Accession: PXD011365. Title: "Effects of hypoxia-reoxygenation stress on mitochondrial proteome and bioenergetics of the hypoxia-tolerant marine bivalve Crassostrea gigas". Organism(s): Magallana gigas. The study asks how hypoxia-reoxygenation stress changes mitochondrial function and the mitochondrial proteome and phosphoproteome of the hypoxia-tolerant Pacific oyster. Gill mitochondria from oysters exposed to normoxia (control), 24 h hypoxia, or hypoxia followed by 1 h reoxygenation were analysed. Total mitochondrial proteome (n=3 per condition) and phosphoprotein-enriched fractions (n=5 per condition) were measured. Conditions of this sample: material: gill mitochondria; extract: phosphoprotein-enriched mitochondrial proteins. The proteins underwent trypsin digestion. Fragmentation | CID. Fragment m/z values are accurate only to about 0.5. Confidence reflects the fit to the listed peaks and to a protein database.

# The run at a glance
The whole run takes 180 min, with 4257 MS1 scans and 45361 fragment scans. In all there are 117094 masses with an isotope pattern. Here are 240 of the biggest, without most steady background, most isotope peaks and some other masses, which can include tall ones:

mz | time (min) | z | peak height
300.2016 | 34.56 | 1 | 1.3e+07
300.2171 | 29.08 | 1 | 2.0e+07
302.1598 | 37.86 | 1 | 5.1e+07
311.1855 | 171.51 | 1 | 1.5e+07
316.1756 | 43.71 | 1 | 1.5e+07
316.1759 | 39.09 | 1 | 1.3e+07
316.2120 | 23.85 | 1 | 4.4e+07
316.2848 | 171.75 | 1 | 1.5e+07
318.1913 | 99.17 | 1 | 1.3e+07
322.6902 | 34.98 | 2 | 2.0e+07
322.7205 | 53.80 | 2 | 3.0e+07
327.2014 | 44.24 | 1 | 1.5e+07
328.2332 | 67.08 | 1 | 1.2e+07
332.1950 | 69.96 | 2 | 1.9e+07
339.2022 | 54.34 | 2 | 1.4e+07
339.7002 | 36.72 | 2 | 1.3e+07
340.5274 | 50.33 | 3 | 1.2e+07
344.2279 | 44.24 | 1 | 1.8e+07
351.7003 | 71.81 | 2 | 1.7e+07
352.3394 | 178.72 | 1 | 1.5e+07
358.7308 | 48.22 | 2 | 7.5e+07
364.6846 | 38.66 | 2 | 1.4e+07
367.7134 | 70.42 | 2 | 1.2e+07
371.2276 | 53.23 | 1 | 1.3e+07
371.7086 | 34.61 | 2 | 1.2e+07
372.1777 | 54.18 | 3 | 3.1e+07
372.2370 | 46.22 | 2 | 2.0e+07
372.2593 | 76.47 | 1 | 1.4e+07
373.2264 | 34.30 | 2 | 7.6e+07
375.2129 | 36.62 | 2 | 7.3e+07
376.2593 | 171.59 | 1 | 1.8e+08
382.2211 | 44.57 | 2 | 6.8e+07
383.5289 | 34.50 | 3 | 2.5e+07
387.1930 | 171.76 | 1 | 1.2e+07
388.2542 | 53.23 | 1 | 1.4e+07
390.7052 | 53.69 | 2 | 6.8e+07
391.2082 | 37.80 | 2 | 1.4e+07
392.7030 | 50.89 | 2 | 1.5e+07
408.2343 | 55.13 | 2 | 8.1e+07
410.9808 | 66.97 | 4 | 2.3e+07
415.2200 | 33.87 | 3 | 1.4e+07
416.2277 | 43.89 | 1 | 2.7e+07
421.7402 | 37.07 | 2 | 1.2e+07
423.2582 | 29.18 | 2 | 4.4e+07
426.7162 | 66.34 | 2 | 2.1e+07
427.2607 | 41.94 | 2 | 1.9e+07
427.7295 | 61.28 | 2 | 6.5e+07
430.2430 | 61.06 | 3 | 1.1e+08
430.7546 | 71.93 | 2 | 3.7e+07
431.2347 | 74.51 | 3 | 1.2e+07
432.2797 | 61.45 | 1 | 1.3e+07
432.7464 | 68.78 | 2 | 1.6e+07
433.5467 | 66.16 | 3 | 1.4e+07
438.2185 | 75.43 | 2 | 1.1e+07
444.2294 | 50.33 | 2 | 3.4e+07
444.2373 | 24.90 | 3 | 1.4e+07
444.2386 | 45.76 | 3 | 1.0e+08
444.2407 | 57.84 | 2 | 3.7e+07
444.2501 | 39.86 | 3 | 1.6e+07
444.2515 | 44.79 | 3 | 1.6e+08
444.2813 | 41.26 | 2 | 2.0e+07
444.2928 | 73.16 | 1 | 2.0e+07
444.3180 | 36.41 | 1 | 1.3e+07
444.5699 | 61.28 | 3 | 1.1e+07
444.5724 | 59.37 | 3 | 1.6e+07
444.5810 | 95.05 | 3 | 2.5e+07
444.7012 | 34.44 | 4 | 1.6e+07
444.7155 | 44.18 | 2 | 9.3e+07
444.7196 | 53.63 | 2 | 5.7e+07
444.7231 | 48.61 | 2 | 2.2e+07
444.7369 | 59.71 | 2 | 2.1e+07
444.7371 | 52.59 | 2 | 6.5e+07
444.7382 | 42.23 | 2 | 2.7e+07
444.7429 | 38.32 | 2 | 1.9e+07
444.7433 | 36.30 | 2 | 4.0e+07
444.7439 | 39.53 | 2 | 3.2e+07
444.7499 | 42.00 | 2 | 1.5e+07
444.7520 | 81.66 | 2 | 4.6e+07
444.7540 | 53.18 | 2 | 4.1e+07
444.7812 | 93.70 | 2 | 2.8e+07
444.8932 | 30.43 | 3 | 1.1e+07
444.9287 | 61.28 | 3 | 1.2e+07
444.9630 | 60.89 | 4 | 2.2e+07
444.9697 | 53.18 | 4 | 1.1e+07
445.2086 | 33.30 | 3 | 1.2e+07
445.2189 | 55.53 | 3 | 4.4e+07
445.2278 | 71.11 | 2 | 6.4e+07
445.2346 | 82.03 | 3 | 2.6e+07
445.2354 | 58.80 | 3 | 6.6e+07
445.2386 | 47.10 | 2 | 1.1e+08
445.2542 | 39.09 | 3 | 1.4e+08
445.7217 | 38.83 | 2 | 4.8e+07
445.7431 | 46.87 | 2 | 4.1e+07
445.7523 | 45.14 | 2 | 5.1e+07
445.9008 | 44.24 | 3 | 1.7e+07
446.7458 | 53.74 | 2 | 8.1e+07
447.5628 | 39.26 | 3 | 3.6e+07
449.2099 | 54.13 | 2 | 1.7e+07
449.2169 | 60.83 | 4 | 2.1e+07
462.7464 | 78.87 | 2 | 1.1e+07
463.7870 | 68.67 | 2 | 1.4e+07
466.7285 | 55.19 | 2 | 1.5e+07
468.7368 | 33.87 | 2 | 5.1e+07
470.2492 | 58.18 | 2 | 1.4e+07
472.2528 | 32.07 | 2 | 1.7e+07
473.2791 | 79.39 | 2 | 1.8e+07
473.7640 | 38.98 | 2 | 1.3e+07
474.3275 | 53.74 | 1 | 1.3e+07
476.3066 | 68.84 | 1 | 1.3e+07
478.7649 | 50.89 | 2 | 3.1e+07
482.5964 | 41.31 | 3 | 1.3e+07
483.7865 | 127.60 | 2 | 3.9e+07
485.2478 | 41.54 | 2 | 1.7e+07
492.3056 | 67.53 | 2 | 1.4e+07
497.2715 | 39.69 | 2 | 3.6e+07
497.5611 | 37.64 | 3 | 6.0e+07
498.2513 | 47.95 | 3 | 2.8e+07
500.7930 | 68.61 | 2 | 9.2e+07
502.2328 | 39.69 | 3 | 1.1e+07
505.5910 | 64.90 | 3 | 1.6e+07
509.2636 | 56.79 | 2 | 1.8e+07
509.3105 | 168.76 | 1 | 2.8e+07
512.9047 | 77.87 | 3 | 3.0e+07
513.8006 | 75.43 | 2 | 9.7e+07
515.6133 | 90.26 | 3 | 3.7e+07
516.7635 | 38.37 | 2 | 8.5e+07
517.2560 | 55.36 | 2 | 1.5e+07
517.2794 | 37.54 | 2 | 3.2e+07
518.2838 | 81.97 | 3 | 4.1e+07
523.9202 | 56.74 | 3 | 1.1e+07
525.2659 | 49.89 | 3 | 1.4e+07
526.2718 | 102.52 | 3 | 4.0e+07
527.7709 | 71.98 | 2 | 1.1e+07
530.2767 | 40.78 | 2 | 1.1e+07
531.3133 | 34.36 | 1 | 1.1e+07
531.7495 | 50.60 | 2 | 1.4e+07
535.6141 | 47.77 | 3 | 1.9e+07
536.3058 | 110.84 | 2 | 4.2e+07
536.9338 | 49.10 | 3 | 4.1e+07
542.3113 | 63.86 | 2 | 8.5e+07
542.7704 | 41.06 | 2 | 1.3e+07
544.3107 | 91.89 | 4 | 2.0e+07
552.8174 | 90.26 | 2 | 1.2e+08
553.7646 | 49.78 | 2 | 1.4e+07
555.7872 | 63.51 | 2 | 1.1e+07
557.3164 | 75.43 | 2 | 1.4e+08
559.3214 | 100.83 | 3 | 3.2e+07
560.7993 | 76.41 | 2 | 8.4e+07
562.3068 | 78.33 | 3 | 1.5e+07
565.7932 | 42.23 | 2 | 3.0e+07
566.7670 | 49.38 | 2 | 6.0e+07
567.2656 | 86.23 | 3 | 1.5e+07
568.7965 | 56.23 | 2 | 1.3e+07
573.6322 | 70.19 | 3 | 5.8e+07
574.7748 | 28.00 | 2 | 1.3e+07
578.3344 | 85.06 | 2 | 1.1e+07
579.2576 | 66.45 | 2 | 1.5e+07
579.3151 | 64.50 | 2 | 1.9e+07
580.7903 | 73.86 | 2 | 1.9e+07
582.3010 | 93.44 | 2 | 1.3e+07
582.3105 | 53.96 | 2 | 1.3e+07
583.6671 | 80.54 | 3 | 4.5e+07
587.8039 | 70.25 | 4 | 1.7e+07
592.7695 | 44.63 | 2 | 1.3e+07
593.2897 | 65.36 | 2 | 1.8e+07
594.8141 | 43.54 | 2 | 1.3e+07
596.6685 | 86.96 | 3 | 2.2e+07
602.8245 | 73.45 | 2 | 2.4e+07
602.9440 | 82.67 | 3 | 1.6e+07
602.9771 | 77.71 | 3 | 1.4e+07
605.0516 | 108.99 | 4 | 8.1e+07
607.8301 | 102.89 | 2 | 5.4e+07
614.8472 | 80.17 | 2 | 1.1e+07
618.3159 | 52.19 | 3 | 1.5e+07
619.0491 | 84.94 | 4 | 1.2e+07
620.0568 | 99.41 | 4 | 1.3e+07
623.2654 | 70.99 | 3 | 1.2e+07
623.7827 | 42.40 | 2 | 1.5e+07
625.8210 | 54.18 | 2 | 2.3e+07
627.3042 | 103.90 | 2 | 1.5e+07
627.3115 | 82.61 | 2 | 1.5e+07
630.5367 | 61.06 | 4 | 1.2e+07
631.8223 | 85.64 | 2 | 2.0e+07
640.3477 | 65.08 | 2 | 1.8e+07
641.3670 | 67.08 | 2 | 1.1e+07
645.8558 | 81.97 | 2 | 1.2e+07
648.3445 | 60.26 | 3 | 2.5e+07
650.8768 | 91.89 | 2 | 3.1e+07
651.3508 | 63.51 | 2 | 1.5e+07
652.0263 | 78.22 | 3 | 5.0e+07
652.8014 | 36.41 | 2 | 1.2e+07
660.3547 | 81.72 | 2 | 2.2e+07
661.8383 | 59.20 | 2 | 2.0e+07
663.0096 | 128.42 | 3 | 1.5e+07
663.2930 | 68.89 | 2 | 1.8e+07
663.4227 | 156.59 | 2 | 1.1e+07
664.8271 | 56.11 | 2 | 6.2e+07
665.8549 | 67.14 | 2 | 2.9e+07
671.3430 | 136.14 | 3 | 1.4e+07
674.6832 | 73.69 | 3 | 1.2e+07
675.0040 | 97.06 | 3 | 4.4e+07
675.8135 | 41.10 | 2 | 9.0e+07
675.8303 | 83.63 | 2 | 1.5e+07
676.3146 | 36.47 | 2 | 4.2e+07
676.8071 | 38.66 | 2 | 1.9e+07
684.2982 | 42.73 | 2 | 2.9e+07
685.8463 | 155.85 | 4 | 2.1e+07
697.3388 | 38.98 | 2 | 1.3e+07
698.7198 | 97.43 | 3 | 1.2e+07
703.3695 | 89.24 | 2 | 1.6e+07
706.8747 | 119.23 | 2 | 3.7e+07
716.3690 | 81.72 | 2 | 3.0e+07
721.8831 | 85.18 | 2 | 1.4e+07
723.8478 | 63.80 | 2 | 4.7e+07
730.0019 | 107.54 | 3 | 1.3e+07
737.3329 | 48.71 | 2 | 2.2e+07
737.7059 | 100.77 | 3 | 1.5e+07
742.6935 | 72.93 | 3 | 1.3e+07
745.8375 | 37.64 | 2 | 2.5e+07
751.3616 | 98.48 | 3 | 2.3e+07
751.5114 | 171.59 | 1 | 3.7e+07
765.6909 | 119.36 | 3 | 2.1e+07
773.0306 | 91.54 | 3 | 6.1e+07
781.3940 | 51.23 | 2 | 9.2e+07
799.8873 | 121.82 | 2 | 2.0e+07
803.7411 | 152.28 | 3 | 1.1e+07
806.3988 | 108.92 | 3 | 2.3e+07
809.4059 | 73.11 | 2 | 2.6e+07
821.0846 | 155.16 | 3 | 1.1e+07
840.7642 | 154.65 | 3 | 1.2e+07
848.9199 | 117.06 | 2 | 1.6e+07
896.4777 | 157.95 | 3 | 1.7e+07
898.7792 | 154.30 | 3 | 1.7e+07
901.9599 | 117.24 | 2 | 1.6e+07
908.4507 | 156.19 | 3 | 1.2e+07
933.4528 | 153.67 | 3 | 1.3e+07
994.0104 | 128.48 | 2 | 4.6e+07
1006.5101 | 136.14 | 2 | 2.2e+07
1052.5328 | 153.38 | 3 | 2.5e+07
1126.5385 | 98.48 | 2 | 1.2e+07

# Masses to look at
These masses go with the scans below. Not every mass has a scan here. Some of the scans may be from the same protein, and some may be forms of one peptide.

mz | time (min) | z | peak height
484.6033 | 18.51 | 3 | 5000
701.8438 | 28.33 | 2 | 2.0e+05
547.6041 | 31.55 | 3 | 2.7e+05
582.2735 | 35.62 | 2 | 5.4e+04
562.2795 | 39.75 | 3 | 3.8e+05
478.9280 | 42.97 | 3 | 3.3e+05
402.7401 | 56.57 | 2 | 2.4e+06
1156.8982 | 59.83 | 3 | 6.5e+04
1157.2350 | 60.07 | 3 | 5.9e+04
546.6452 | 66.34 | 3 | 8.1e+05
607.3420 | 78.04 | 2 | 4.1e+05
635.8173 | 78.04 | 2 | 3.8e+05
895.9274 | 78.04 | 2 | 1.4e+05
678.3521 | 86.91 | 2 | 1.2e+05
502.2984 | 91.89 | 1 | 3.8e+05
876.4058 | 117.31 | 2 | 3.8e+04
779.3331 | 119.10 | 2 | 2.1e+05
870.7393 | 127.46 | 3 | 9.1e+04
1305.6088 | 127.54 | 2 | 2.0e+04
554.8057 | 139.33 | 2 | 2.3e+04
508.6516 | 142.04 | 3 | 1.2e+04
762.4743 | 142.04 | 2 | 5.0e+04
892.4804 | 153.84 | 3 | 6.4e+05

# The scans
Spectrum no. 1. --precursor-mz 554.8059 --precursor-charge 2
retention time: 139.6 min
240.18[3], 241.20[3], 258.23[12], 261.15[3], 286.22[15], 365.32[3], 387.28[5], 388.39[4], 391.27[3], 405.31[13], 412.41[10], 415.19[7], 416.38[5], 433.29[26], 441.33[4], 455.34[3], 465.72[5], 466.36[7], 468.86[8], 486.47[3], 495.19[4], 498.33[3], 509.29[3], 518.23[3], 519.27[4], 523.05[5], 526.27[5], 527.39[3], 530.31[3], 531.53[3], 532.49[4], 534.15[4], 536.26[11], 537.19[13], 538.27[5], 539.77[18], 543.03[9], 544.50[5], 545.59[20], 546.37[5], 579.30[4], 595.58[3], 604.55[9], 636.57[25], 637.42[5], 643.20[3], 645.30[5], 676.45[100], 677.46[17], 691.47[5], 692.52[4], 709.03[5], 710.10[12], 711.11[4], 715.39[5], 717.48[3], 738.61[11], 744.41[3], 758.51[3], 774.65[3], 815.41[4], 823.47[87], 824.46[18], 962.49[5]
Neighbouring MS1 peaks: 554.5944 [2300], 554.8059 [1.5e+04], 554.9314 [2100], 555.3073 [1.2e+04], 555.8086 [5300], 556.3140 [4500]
Candidate: N[+0.9840]GIFPLTAFK
Estimated confidence: secure
Annotation: a3 (258.23), b3 (286.22), y3 (365.32), a4 (405.31), y7^2 (412.41), b4-H2O (415.19), b4 (433.29), y4 (466.36), y8^2 (468.86), b5 (530.31), y6 (676.45), y6 M+1 (677.46), b7 (744.41), b8 (815.41), y7 (823.47), y7 M+1 (824.46), b9 (962.49)

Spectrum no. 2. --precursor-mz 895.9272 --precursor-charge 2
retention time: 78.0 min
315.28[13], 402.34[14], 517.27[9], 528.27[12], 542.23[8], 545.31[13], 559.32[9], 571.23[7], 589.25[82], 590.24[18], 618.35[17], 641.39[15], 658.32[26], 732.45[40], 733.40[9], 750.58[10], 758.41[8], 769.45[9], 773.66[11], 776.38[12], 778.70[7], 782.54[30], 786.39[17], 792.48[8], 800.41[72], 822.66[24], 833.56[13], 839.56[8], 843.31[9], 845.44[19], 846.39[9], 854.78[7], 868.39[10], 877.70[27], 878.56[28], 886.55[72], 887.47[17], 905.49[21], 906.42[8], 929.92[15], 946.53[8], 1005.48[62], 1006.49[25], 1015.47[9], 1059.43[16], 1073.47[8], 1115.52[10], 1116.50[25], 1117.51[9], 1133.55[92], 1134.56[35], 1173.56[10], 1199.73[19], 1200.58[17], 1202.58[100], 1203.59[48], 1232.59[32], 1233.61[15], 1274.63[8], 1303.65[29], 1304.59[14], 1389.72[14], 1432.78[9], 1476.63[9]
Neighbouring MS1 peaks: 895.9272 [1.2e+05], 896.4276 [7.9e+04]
Candidate: INMEAVQC[+57.0215]LNTDSPAK
Estimated confidence: secure
Annotation: y3 (315.28), y4 (402.34), y5 (517.27), b5-NH3 (542.23), b5 (559.32), y6 (618.35), b6-NH3 (641.39), b6 (658.32), y7 (732.45), y7 M+1 (733.40), a7 (758.41), b7-NH3 (769.45), y14^2 (782.54), b7 (786.39), y15^2 (839.56), y8 (845.44), y8 M+1 (846.39), precursor-H2O^2 (886.55), b8 (946.53), y9 (1005.48), y9 M+1 (1006.49), b9 (1059.43), y10-H2O (1115.52), y10-NH3 (1116.50), y10-NH3 M+1 (1117.51), y10 (1133.55), y10 M+1 (1134.56), b10 (1173.56), y11 (1232.59), y11 M+1 (1233.61), b11 (1274.63), y12 (1303.65), y12 M+1 (1304.59), b12 (1389.72), y13 (1432.78), b13 (1476.63)

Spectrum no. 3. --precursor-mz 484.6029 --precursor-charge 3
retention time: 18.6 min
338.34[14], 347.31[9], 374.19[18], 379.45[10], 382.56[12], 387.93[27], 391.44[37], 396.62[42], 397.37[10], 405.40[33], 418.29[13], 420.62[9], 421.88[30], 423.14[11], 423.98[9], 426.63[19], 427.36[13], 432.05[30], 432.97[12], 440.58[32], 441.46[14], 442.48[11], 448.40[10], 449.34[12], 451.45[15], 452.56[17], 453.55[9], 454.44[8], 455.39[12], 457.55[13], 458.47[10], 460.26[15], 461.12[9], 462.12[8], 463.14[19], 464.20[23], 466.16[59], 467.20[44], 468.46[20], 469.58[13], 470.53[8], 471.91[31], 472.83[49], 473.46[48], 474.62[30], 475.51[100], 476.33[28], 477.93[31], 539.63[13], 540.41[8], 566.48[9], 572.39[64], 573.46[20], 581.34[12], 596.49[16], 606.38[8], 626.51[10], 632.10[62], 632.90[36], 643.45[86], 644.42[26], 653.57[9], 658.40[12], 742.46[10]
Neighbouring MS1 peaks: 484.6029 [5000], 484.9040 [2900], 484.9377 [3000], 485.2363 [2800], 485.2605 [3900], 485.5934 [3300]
Candidate: HKNESNVAVVINK
Estimated confidence: secure
Annotation: y3 (374.19), b7^2 (405.40), b8^2 (440.58), y4 (473.46), y5 (572.39), y5 M+1 (573.46), b11^2 or b5 (596.49), y6 (643.45), y6 M+1 (644.42), b12^2 (653.57), y7 (742.46)

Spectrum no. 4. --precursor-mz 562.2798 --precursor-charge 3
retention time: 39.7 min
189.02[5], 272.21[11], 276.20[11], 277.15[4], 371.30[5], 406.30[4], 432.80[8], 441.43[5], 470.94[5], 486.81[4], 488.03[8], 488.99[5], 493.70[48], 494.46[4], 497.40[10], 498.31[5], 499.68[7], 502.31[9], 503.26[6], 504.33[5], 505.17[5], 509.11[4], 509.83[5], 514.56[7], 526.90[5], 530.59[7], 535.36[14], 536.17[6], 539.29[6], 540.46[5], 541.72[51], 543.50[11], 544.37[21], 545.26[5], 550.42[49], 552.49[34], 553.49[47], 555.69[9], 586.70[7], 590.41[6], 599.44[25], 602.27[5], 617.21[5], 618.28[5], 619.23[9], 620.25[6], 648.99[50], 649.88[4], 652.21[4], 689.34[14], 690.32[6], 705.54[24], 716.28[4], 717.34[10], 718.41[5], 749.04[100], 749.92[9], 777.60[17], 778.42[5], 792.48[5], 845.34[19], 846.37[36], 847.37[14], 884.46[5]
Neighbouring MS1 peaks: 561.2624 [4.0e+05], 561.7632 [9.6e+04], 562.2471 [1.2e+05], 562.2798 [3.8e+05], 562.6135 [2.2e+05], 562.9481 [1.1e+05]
Candidate: TSSIVQETQGHDNIR
Estimated confidence: secure
Annotation: b2 (189.02), b3 (276.20), b9^2 or b5 (488.03), y9^2 (535.36), y10^2 (599.44), y11^2 (648.99), y12^2 (705.54), y13^2 (749.04), y14^2 (792.48), b8 (846.37), b8 M+1 (847.37)

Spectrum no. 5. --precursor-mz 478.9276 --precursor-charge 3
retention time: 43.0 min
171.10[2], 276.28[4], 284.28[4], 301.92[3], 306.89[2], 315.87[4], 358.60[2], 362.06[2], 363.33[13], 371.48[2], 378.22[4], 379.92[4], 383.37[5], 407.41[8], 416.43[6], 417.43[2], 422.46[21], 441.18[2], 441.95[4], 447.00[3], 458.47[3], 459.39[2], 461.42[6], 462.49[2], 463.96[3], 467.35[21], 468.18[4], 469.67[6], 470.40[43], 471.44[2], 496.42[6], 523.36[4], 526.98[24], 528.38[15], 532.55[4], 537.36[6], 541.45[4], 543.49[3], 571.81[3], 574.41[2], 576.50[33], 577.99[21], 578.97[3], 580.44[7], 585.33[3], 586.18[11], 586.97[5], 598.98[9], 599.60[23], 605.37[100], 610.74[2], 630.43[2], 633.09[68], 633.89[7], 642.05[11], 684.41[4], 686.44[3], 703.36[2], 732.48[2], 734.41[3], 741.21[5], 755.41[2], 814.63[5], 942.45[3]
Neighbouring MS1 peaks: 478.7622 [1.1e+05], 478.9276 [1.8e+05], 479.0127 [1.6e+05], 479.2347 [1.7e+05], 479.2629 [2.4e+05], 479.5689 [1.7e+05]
Candidate: GIIVIGGGGESHPNK
Estimated confidence: secure
Annotation: b2 (171.10), b3 (284.28), b4 (383.37), y13^3 (422.46), y9^2 (441.95), y10^2 (470.40), b5 (496.42), y11^2 (526.98), y12^2 (576.50), y13^2 (633.09)

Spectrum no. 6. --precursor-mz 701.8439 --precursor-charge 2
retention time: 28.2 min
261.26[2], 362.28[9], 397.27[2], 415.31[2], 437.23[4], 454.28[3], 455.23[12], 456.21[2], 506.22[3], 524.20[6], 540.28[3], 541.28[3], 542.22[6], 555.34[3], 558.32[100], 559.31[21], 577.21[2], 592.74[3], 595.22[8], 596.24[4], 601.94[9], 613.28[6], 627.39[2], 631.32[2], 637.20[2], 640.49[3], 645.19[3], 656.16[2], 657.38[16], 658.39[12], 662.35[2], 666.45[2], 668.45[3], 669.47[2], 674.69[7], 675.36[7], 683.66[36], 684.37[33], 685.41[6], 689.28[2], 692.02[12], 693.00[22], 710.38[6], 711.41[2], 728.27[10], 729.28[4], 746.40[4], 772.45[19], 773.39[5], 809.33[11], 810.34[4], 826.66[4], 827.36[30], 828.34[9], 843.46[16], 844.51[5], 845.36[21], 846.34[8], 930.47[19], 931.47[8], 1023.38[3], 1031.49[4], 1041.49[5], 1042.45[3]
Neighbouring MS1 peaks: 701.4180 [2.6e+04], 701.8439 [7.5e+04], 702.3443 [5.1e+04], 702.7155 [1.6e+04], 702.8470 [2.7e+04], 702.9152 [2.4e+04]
Candidate: EAGGGTSADVPVTNK
Estimated confidence: secure
Annotation: y2 (261.26), y3 (362.28), b6-H2O (455.23), y5-H2O (540.28), y5-NH3 (541.28), b7-H2O (542.22), y5 (558.32), y5 M+1 (559.31), y13^2 (601.94), b8-H2O (613.28), b8 (631.32), y6 (657.38), precursor-H2O^2 (693.00), b9-H2O (728.27), b9-H2O M+1 (729.28), b9 (746.40), y7 (772.45), y7 M+1 (773.39), b10-H2O (827.36), b10-H2O M+1 (828.34), y8 (843.46), y8 M+1 (844.51), b10 (845.36), b10 M+1 (846.34), y9 (930.47), y9 M+1 (931.47), b12-H2O (1023.38), y10 (1031.49), b12 (1041.49), b12 M+1 (1042.45)

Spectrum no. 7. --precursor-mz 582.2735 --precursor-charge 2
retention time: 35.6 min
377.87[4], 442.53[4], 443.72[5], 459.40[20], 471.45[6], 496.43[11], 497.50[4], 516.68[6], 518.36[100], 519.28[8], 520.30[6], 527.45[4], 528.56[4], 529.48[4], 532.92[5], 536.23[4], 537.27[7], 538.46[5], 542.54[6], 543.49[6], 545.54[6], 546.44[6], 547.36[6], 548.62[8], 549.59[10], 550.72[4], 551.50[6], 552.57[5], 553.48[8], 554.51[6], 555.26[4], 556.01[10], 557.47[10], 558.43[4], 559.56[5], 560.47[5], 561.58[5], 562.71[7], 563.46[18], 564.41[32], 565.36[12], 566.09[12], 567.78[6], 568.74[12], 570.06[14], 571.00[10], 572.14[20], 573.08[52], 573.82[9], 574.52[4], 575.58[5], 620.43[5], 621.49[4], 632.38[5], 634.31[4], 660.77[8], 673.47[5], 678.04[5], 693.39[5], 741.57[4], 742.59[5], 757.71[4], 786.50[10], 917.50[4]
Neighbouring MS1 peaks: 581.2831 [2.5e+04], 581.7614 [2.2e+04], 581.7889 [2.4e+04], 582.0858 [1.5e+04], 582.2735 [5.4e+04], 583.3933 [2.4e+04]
Candidate: MDMGEEPKVK
Estimated confidence: uncertain
Annotation: y8^2 (459.40), y4 (471.45), b5 (564.41), b5 M+1 (565.36), precursor-H2O^2 (573.08), b6 (693.39), y7 (786.50), y8 (917.50)

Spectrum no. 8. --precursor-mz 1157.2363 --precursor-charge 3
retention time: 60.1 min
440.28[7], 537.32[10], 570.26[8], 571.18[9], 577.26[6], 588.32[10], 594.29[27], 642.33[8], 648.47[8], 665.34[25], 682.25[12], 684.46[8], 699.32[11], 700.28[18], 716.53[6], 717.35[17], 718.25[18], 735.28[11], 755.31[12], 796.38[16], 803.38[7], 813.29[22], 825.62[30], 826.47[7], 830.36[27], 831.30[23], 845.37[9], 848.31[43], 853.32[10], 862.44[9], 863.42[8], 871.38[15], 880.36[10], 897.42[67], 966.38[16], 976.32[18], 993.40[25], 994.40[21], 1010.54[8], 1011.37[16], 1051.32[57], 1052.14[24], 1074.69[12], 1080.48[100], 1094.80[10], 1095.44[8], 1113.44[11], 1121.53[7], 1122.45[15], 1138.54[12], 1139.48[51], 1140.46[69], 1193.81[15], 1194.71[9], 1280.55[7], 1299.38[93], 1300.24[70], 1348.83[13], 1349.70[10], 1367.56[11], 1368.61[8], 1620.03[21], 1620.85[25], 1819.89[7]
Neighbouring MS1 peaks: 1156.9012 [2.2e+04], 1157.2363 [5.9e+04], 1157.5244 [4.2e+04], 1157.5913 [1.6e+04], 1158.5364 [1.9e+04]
Candidate: TQPETSQVPNPTSPPASVPNASPSATSQSPVHNR via the M+2 peak
Estimated confidence: uncertain
Alternatives: TQPETSQVPN[+0.9840]PTSPPASVPNASPSATSQSPVHNR via the M+1 peak - outside chance
Annotation (first sequence): b7-NH3 (755.31), y24^3 (796.38), y16^2 (825.62), b8-H2O (853.32), b8 (871.38), y21^2 or b21^2 (1051.32), y32^3 (1080.48), y22^2 or b22^2 (1094.80), y24^2 (1193.81), y26^2 (1299.38), y27^2 (1348.83), b13 or y13 (1367.56), y32^2 (1620.03)

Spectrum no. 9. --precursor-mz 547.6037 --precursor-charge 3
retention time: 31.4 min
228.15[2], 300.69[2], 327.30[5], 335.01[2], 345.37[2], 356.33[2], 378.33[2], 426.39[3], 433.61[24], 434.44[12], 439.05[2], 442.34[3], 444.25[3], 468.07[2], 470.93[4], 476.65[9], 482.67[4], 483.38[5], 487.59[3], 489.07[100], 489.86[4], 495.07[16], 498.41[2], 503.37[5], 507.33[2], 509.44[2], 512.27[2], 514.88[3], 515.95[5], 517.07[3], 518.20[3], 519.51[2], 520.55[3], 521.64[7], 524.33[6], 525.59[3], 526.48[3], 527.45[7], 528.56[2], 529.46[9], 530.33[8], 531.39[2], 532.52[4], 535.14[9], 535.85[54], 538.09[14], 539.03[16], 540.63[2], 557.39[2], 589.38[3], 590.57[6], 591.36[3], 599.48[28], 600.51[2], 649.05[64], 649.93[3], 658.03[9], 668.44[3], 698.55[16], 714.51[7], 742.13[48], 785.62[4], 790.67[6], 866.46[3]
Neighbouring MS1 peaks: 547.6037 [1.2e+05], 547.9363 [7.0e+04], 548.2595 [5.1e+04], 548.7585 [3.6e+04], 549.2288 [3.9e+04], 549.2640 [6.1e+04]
Candidate: ASSVVQETQGHDNIR
Estimated confidence: secure
Annotation: b5 (444.25), y13-H2O^3 (489.07), y13^3 (495.07), y9^2 (535.14), y10^2 (599.48), y11^2 (649.05), y12^2 (698.55), y13^2 (742.13)

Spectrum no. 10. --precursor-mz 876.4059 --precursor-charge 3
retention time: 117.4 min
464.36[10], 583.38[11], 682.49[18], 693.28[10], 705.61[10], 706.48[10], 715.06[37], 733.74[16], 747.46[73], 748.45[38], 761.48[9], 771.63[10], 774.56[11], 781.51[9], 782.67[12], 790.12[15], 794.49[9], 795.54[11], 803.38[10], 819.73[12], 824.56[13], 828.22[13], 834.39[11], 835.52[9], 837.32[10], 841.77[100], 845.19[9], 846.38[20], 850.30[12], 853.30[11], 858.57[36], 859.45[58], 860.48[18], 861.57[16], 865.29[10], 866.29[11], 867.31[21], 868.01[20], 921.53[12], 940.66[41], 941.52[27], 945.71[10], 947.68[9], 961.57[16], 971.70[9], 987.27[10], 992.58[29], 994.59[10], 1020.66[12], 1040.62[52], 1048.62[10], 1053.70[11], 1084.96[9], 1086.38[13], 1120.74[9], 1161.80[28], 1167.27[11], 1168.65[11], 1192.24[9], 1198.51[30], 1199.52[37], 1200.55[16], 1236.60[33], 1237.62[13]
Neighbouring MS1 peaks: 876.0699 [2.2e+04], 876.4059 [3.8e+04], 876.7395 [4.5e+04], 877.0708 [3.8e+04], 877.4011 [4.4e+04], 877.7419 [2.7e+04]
Candidate: VYC[+57.0215]ENQC[+57.0215]MLPIGLSDVPGEAM[+15.9949]VK via the M+1 peak
Estimated confidence: favoured
Alternatives: VYC[+57.0215]EN[+0.9840]QC[+57.0215]MLPIGLSDVPGEAM[+15.9949]VK - outside chance
Annotation (first sequence): y4 (464.36), y14^2 (715.06), y7 (747.46), y7 M+1 (748.45), y15^2 (771.63), b13^2 (790.12), b14-H2O^2 (824.56), y8 (846.38), b16^2 (940.66), y9 (961.57), y10 (1048.62), b9 (1198.51)

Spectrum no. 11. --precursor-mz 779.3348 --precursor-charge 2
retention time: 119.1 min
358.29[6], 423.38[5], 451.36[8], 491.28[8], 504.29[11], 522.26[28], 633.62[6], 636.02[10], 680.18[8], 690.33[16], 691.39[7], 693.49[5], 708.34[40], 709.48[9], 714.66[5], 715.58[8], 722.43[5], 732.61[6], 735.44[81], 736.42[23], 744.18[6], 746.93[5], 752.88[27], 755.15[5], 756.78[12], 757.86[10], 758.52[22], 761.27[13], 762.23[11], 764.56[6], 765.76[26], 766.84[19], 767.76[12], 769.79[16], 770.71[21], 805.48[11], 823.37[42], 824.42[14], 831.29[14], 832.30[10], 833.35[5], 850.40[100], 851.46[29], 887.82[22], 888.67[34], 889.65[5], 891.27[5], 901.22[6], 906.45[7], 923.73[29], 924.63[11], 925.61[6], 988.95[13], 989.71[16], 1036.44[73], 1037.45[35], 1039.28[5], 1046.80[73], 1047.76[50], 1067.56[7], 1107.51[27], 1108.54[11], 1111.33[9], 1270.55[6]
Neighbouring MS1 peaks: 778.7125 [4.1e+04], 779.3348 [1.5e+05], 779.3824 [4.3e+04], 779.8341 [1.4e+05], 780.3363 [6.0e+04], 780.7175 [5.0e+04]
Candidate: ATDYAWDPFSDNR
Estimated confidence: secure
Annotation: b4 (451.36), y4 (491.28), b5-H2O (504.29), b5 (522.26), y10^2 (636.02), b6-H2O (690.33), b6-H2O M+1 (691.39), y11^2 (693.49), b6 (708.34), b6 M+1 (709.48), y6 (735.44), y6 M+1 (736.42), precursor-H2O^2 (770.71), b7 (823.37), b7 M+1 (824.42), y7 (850.40), y7 M+1 (851.46), y8 (1036.44), y8 M+1 (1037.45), b9 (1067.56), y9 (1107.51), y9 M+1 (1108.54), y10 (1270.55)

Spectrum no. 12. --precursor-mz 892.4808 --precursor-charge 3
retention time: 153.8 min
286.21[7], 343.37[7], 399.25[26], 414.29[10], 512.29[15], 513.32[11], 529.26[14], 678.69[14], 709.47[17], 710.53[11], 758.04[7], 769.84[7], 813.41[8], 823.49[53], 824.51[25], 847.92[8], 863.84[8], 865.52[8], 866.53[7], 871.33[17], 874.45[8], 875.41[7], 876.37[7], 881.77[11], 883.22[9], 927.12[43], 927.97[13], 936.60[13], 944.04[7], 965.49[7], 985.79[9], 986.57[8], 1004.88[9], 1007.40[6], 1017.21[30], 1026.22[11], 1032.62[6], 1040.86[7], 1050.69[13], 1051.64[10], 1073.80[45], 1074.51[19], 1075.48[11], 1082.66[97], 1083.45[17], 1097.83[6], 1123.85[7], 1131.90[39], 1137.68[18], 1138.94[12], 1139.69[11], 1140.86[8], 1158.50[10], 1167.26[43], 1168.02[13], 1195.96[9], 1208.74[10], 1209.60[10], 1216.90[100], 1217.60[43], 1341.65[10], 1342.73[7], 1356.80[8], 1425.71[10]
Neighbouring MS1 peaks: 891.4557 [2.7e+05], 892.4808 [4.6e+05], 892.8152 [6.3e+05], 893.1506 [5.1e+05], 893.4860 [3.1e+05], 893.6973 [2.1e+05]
Candidate: VWLLPEEDNLSELSNLNPVVAVPK
Estimated confidence: secure
Annotation: b2 (286.21), y3 (343.37), b3 (399.25), y4 (414.29), b4 (512.29), y5 (513.32), y7 (709.47), b13^2 (769.84), b14^2 (813.41), y8 (823.49), y8 M+1 (824.51), y16^2 (847.92), b16^2 (927.12), y9 (936.60), b8-NH3 (965.49), y10 (1050.69), y10 M+1 (1051.64), y20^2 (1082.66), b20^2 (1131.90), y11 (1137.68), y21^2 (1138.94), b21^2 (1167.26), y22^2 (1195.96), b10 (1209.60), b22^2 (1216.90), b12 (1425.71)

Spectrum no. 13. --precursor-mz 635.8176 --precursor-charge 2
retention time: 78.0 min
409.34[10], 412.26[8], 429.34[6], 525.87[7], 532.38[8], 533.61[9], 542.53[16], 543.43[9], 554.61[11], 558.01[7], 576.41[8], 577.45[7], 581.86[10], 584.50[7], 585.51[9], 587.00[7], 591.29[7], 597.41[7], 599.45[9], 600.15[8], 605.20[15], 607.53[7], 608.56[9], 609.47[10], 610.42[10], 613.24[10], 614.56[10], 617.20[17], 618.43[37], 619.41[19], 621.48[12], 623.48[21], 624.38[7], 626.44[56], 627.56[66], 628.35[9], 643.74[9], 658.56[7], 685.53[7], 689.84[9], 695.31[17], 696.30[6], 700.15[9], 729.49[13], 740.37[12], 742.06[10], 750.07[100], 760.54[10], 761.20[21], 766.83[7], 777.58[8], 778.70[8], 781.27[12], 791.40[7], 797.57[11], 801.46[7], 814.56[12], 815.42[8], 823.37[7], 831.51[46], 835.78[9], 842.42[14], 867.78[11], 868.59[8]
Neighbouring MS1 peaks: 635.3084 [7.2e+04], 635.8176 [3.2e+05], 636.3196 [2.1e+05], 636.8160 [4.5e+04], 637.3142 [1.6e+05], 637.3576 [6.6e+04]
Candidate: GELEFYQASVK
Estimated confidence: probable
Annotation: b4 (429.34), y5 (532.38), b5 (576.41), precursor-H2O^2 (626.44), y6 (695.31), y6 M+1 (696.30), y7 (842.42)

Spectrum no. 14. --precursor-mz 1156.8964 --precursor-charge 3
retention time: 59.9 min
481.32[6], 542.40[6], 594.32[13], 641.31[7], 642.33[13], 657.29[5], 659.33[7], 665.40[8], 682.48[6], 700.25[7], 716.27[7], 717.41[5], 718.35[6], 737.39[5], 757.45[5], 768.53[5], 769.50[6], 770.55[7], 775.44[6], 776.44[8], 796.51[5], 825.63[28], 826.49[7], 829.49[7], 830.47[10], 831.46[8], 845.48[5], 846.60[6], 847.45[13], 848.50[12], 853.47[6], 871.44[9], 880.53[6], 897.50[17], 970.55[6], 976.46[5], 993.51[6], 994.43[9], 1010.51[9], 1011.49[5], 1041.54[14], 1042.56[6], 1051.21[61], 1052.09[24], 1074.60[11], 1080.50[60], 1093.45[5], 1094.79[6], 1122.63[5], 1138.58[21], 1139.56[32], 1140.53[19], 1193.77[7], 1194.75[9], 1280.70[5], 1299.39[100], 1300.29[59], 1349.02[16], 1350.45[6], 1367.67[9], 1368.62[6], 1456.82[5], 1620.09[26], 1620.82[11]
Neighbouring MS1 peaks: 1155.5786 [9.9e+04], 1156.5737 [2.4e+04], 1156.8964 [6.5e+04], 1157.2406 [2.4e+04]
Candidate: TQPETSQVPN[+0.9840]PTSPPASVPNASPSATSQSPVHNR
Estimated confidence: uncertain
Alternatives: TQPETSQVPNPTSPPASVPNASPSATSQSPVHN[+0.9840]R - outside chance; TQPETSQVPNPTSPPASVPNASPSATSQ[+0.9840]SPVHNR - outside chance; TQPETSQVPNPTSPPASVPNASPSATSQSPVHNR via the M+1 peak - outside chance
Annotation (first sequence): y16^2 (825.63), b8-H2O (853.47), b8 (871.44), y20-H2O^2 (993.51), y21^2 (1051.21), y32^3 (1080.50), y24^2 (1193.77), y12 (1280.70), y26^2 (1299.39), y27^2 (1349.02), y13 (1367.67), y29^2 (1456.82), y32^2 (1620.09)

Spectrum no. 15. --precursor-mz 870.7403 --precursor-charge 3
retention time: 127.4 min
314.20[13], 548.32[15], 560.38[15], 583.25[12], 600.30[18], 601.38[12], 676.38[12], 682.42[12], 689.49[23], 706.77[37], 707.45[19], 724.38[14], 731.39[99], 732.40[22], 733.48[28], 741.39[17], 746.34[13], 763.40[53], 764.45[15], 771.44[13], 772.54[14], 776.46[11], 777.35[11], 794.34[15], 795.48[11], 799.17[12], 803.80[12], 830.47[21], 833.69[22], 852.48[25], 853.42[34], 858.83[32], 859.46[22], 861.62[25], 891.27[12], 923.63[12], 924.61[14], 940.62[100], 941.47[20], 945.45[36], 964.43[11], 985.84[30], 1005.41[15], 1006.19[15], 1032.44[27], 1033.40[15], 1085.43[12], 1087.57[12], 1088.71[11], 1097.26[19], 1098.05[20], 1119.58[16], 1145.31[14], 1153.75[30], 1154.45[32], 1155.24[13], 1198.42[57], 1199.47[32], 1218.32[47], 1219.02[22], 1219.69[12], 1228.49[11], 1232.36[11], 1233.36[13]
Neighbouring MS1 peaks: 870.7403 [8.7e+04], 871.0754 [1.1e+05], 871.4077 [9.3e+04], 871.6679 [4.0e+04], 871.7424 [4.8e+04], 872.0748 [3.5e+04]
Candidate: VYC[+57.0215]ENQC[+57.0215]MLPIGLSDVPGEAMVK
Estimated confidence: probable
Annotation: y14^2 (706.77), b12-H2O^2 (724.38), y7 (731.39), y7 M+1 (732.40), b12^2 (733.48), y15^2 (763.40), b6 (794.34), y8 (830.47), b14^2 (833.69), b16^2 (940.62), y9 (945.45), y10 (1032.44), y10 M+1 (1033.40), b8 (1085.43), b9 (1198.42), b9 M+1 (1199.47)

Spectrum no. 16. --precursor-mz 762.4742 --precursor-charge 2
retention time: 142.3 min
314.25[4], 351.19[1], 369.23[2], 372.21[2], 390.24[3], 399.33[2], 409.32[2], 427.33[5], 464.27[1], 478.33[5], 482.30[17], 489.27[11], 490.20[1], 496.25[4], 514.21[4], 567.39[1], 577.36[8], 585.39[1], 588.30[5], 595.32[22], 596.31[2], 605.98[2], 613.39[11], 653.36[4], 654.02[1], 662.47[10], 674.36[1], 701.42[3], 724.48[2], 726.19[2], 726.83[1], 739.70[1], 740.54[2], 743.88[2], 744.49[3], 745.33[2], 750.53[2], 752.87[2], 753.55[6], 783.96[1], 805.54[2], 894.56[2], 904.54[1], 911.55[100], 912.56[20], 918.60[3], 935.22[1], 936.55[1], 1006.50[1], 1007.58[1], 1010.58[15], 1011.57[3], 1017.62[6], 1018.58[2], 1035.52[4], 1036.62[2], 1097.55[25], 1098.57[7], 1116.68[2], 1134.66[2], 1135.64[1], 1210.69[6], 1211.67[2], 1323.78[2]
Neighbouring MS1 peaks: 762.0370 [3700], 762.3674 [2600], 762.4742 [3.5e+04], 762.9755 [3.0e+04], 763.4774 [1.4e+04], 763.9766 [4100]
Candidate: SILLSVPLLVVENK
Estimated confidence: secure
Annotation: b3 (314.25), y3 (390.24), b4 (427.33), y4 (489.27), y4 M+1 (490.20), b5-H2O (496.25), b5 (514.21), y5 (588.30), b6-H2O (595.32), b6 (613.39), y12-H2O^2 (653.36), y12^2 (662.47), y6 (701.42), precursor-H2O^2 (753.55), y8-NH3 (894.56), y8 (911.55), y8 M+1 (912.56), b9-H2O (918.60), b9 (936.55), y9 (1010.58), y9 M+1 (1011.57), b10-H2O (1017.62), b10-H2O M+1 (1018.58), b10 (1035.52), b10 M+1 (1036.62), y10 (1097.55), y10 M+1 (1098.57), b11 (1134.66), b11 M+1 (1135.64), y11 (1210.69), y11 M+1 (1211.67)

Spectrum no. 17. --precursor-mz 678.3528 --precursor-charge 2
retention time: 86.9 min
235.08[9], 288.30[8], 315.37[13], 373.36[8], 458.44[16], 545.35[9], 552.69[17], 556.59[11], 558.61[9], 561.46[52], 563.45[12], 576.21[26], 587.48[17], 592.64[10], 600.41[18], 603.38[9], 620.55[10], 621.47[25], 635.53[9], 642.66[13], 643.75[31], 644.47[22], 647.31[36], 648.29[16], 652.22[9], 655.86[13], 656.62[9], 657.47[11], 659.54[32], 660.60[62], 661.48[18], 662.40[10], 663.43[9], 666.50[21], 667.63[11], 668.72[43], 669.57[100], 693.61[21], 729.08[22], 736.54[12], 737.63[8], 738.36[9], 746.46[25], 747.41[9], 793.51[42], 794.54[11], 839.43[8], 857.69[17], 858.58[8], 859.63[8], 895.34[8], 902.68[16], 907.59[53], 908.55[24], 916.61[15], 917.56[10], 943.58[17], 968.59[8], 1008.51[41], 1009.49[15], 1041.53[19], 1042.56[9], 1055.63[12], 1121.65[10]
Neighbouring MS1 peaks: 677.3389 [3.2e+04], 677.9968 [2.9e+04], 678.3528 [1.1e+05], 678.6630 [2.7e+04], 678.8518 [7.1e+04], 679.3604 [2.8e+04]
Candidate: YALTNGDYGIIR
Estimated confidence: secure
Annotation: b2 (235.08), y2 (288.30), y4 (458.44), b5-H2O (545.35), y10^2 (561.46), b5 (563.45), b6-NH3 or y5-H2O (603.38), b6 (620.55), y5 (621.47), precursor-H2O^2 (669.57), y6 (736.54), y7 (793.51), y7 M+1 (794.54), y8 (907.59), y8 M+1 (908.55), y9 (1008.51), y9 M+1 (1009.49), y10 (1121.65)

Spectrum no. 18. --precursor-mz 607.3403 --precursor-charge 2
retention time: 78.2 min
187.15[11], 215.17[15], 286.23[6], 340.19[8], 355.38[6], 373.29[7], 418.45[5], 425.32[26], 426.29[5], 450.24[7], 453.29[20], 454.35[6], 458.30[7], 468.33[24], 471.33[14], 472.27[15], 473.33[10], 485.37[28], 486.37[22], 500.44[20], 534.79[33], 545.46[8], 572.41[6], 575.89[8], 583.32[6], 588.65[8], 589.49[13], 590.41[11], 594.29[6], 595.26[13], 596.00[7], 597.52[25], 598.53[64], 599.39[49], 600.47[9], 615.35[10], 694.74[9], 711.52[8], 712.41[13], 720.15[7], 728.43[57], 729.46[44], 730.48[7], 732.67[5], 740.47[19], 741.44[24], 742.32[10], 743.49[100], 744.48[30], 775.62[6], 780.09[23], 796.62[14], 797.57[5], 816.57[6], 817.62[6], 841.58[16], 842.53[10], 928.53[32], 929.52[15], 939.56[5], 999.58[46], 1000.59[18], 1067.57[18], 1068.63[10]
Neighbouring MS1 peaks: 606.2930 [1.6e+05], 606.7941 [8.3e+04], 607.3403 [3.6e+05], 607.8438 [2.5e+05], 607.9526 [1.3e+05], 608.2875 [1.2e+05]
Candidate: TLASLENPLQK
Estimated confidence: secure
Annotation: a2 (187.15), b2 (215.17), b3 (286.23), b4-H2O (355.38), b4 (373.29), a5 (458.30), b5-H2O or y4-NH3 (468.33), y4 (485.37), b5 (486.37), y9^2 (500.44), precursor-H2O^2 (598.53), y5 (599.39), y5 M+1 (600.47), b6 (615.35), b7-NH3 (712.41), y6 (728.43), y7 (841.58), y7 M+1 (842.53), y8 (928.53), y8 M+1 (929.52), b9 (939.56), y9 (999.58), y9 M+1 (1000.59), b10 (1067.57), b10 M+1 (1068.63)

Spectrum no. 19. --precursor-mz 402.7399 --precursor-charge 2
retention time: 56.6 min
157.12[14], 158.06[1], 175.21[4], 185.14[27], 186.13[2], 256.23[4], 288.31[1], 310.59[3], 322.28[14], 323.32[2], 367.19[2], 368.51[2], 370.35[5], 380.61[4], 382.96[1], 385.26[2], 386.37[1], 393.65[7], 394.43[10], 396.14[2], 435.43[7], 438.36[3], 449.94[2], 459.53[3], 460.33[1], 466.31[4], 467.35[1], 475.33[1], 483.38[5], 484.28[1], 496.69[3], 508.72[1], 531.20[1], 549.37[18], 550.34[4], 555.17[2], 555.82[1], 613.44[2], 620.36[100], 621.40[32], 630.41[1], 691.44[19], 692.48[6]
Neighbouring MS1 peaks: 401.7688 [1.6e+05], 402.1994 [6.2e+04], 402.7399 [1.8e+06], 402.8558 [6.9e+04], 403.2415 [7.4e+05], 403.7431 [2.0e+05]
Candidate: IAANIFR
Estimated confidence: secure
Annotation: a2 or y1-H2O (157.12), y1 (175.21), b2 (185.14), b3 (256.23), y2 (322.28), b4 (370.35), y3 (435.43), b5-NH3 (466.31), b5-NH3 M+1 (467.35), b5 (483.38), b5 M+1 (484.28), y4 (549.37), y4 M+1 (550.34), b6-NH3 (613.44), y5 (620.36), y5 M+1 (621.40), b6 (630.41), y6 (691.44), y6 M+1 (692.48)

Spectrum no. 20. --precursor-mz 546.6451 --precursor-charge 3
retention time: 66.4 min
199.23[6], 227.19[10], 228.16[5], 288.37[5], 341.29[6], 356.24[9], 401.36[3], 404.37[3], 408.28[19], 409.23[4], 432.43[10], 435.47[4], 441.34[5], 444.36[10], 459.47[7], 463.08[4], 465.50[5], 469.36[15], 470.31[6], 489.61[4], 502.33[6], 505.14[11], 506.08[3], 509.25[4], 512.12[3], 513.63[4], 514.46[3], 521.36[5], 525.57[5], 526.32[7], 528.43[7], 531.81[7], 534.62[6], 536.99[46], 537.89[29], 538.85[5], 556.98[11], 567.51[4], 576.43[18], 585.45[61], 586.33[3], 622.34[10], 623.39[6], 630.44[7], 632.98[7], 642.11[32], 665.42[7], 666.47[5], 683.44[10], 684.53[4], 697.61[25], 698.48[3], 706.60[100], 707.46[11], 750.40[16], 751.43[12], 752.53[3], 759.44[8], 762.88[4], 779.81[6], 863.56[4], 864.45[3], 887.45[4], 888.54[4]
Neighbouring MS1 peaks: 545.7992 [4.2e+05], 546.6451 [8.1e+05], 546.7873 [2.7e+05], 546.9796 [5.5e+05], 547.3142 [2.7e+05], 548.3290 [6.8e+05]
Candidate: LLELGPKPDVATQTR
Estimated confidence: secure
Annotation: a2 (199.23), b2 (227.19), b3 (356.24), y3 (404.37), y8^2 (444.36), b4 (469.36), b4 M+1 (470.31), y4 (505.14), y4 M+1 (506.08), b5 (526.32), b10^2 (531.81), y10^2 (556.98), b11^2 (567.51), y5 or y11-H2O^2 (576.43), y11^2 (585.45), y12^2 (642.11), y13-H2O^2 (697.61), y13^2 (706.60), y8 (887.45)

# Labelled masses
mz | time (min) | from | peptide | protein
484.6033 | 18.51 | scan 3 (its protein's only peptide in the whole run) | HKNESNVAVVINK | Sushi domain-containing protein (A0A8W8J8E1) (rests on one peptide)
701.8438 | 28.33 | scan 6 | EAGGGTSADVPVTNK | Coronin (A0A8W8L228)
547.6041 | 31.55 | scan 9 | ASSVVQETQGHDNIR | a variant or close relative of Coronin (A0A8W8L228)
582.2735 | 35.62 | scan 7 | MDMGEEPKVK (only a guess) | Proteasome subunit beta (A0A8W8K5I2), if the peptide is right
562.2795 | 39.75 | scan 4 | TSSIVQETQGHDNIR | Coronin (A0A8W8L228)
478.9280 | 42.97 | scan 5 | GIIVIGGGGESHPNK | PITH domain-containing protein (K1QGE0)
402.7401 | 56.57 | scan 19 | IAANIFR | Proteasome subunit beta (A0A8W8K5I2)
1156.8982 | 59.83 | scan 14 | TQPETSQVPN[+0.9840]PTSPPASVPNASPSATSQSPVHNR (only a guess) | Coronin (A0A8W8L228), if the peptide is right
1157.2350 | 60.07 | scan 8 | TQPETSQVPNPTSPPASVPNASPSATSQSPVHNR via the M+2 peak (only a guess) | Coronin (A0A8W8L228), if the peptide is right
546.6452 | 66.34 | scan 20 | LLELGPKPDVATQTR | Coatomer subunit alpha (A0A8W8N1H7)
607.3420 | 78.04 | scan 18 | TLASLENPLQK | Protein kinase domain-containing protein (A0A8W8J4P3)
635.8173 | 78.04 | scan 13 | GELEFYQASVK | Glycerophosphocholine phosphodiesterase GPCPD1 (A0A8W8KQ67)
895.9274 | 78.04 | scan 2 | INMEAVQC[+57.0215]LNTDSPAK | PITH domain-containing protein (K1QGE0)
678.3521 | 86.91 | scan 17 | YALTNGDYGIIR | Coatomer subunit alpha (A0A8W8N1H7)
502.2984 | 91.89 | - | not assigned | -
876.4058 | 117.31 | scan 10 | VYC[+57.0215]ENQC[+57.0215]MLPIGLSDVPGEAM[+15.9949]VK via the M+1 peak (uncertain) | Casein kinase II subunit beta (A0A8W8KR16)
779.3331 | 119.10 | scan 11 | ATDYAWDPFSDNR | Coronin (A0A8W8L228)
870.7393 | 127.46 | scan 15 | VYC[+57.0215]ENQC[+57.0215]MLPIGLSDVPGEAMVK | Casein kinase II subunit beta (A0A8W8KR16)
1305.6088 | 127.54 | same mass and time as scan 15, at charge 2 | VYC[+57.0215]ENQC[+57.0215]MLPIGLSDVPGEAMVK | Casein kinase II subunit beta (A0A8W8KR16)
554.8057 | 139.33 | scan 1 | N[+0.9840]GIFPLTAFK | Protein kinase domain-containing protein (A0A8W8J4P3)
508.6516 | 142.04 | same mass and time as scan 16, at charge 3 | SILLSVPLLVVENK | Coatomer subunit alpha (A0A8W8N1H7)
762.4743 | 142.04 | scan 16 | SILLSVPLLVVENK | Coatomer subunit alpha (A0A8W8N1H7)
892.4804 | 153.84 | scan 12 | VWLLPEEDNLSELSNLNPVVAVPK | Coronin (A0A8W8L228)

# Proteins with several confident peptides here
- Scans 1 and 18: 2 peptides of Protein kinase domain-containing protein (A0A8W8J4P3, Magallana gigas). These scans cover residues 309-319 and 417-426 of its 548 residues.
- Scans 2 and 5: 2 peptides of PITH domain-containing protein (CGI_10021984, K1QGE0, Magallana gigas). These scans cover residues 37-52 and 90-104 of its 212 residues.
- Scans 4, 6, 9, 11 and 12: 5 peptides of Coronin (A0A8W8L228, Magallana gigas) or of its close relatives. Scans 8 and 14 may belong here too.
- Scans 16, 17 and 20: 3 peptides of Coatomer subunit alpha (A0A8W8N1H7, Magallana gigas). These scans cover residues 563-574, 1046-1059 and 1143-1157 of its 1239 residues.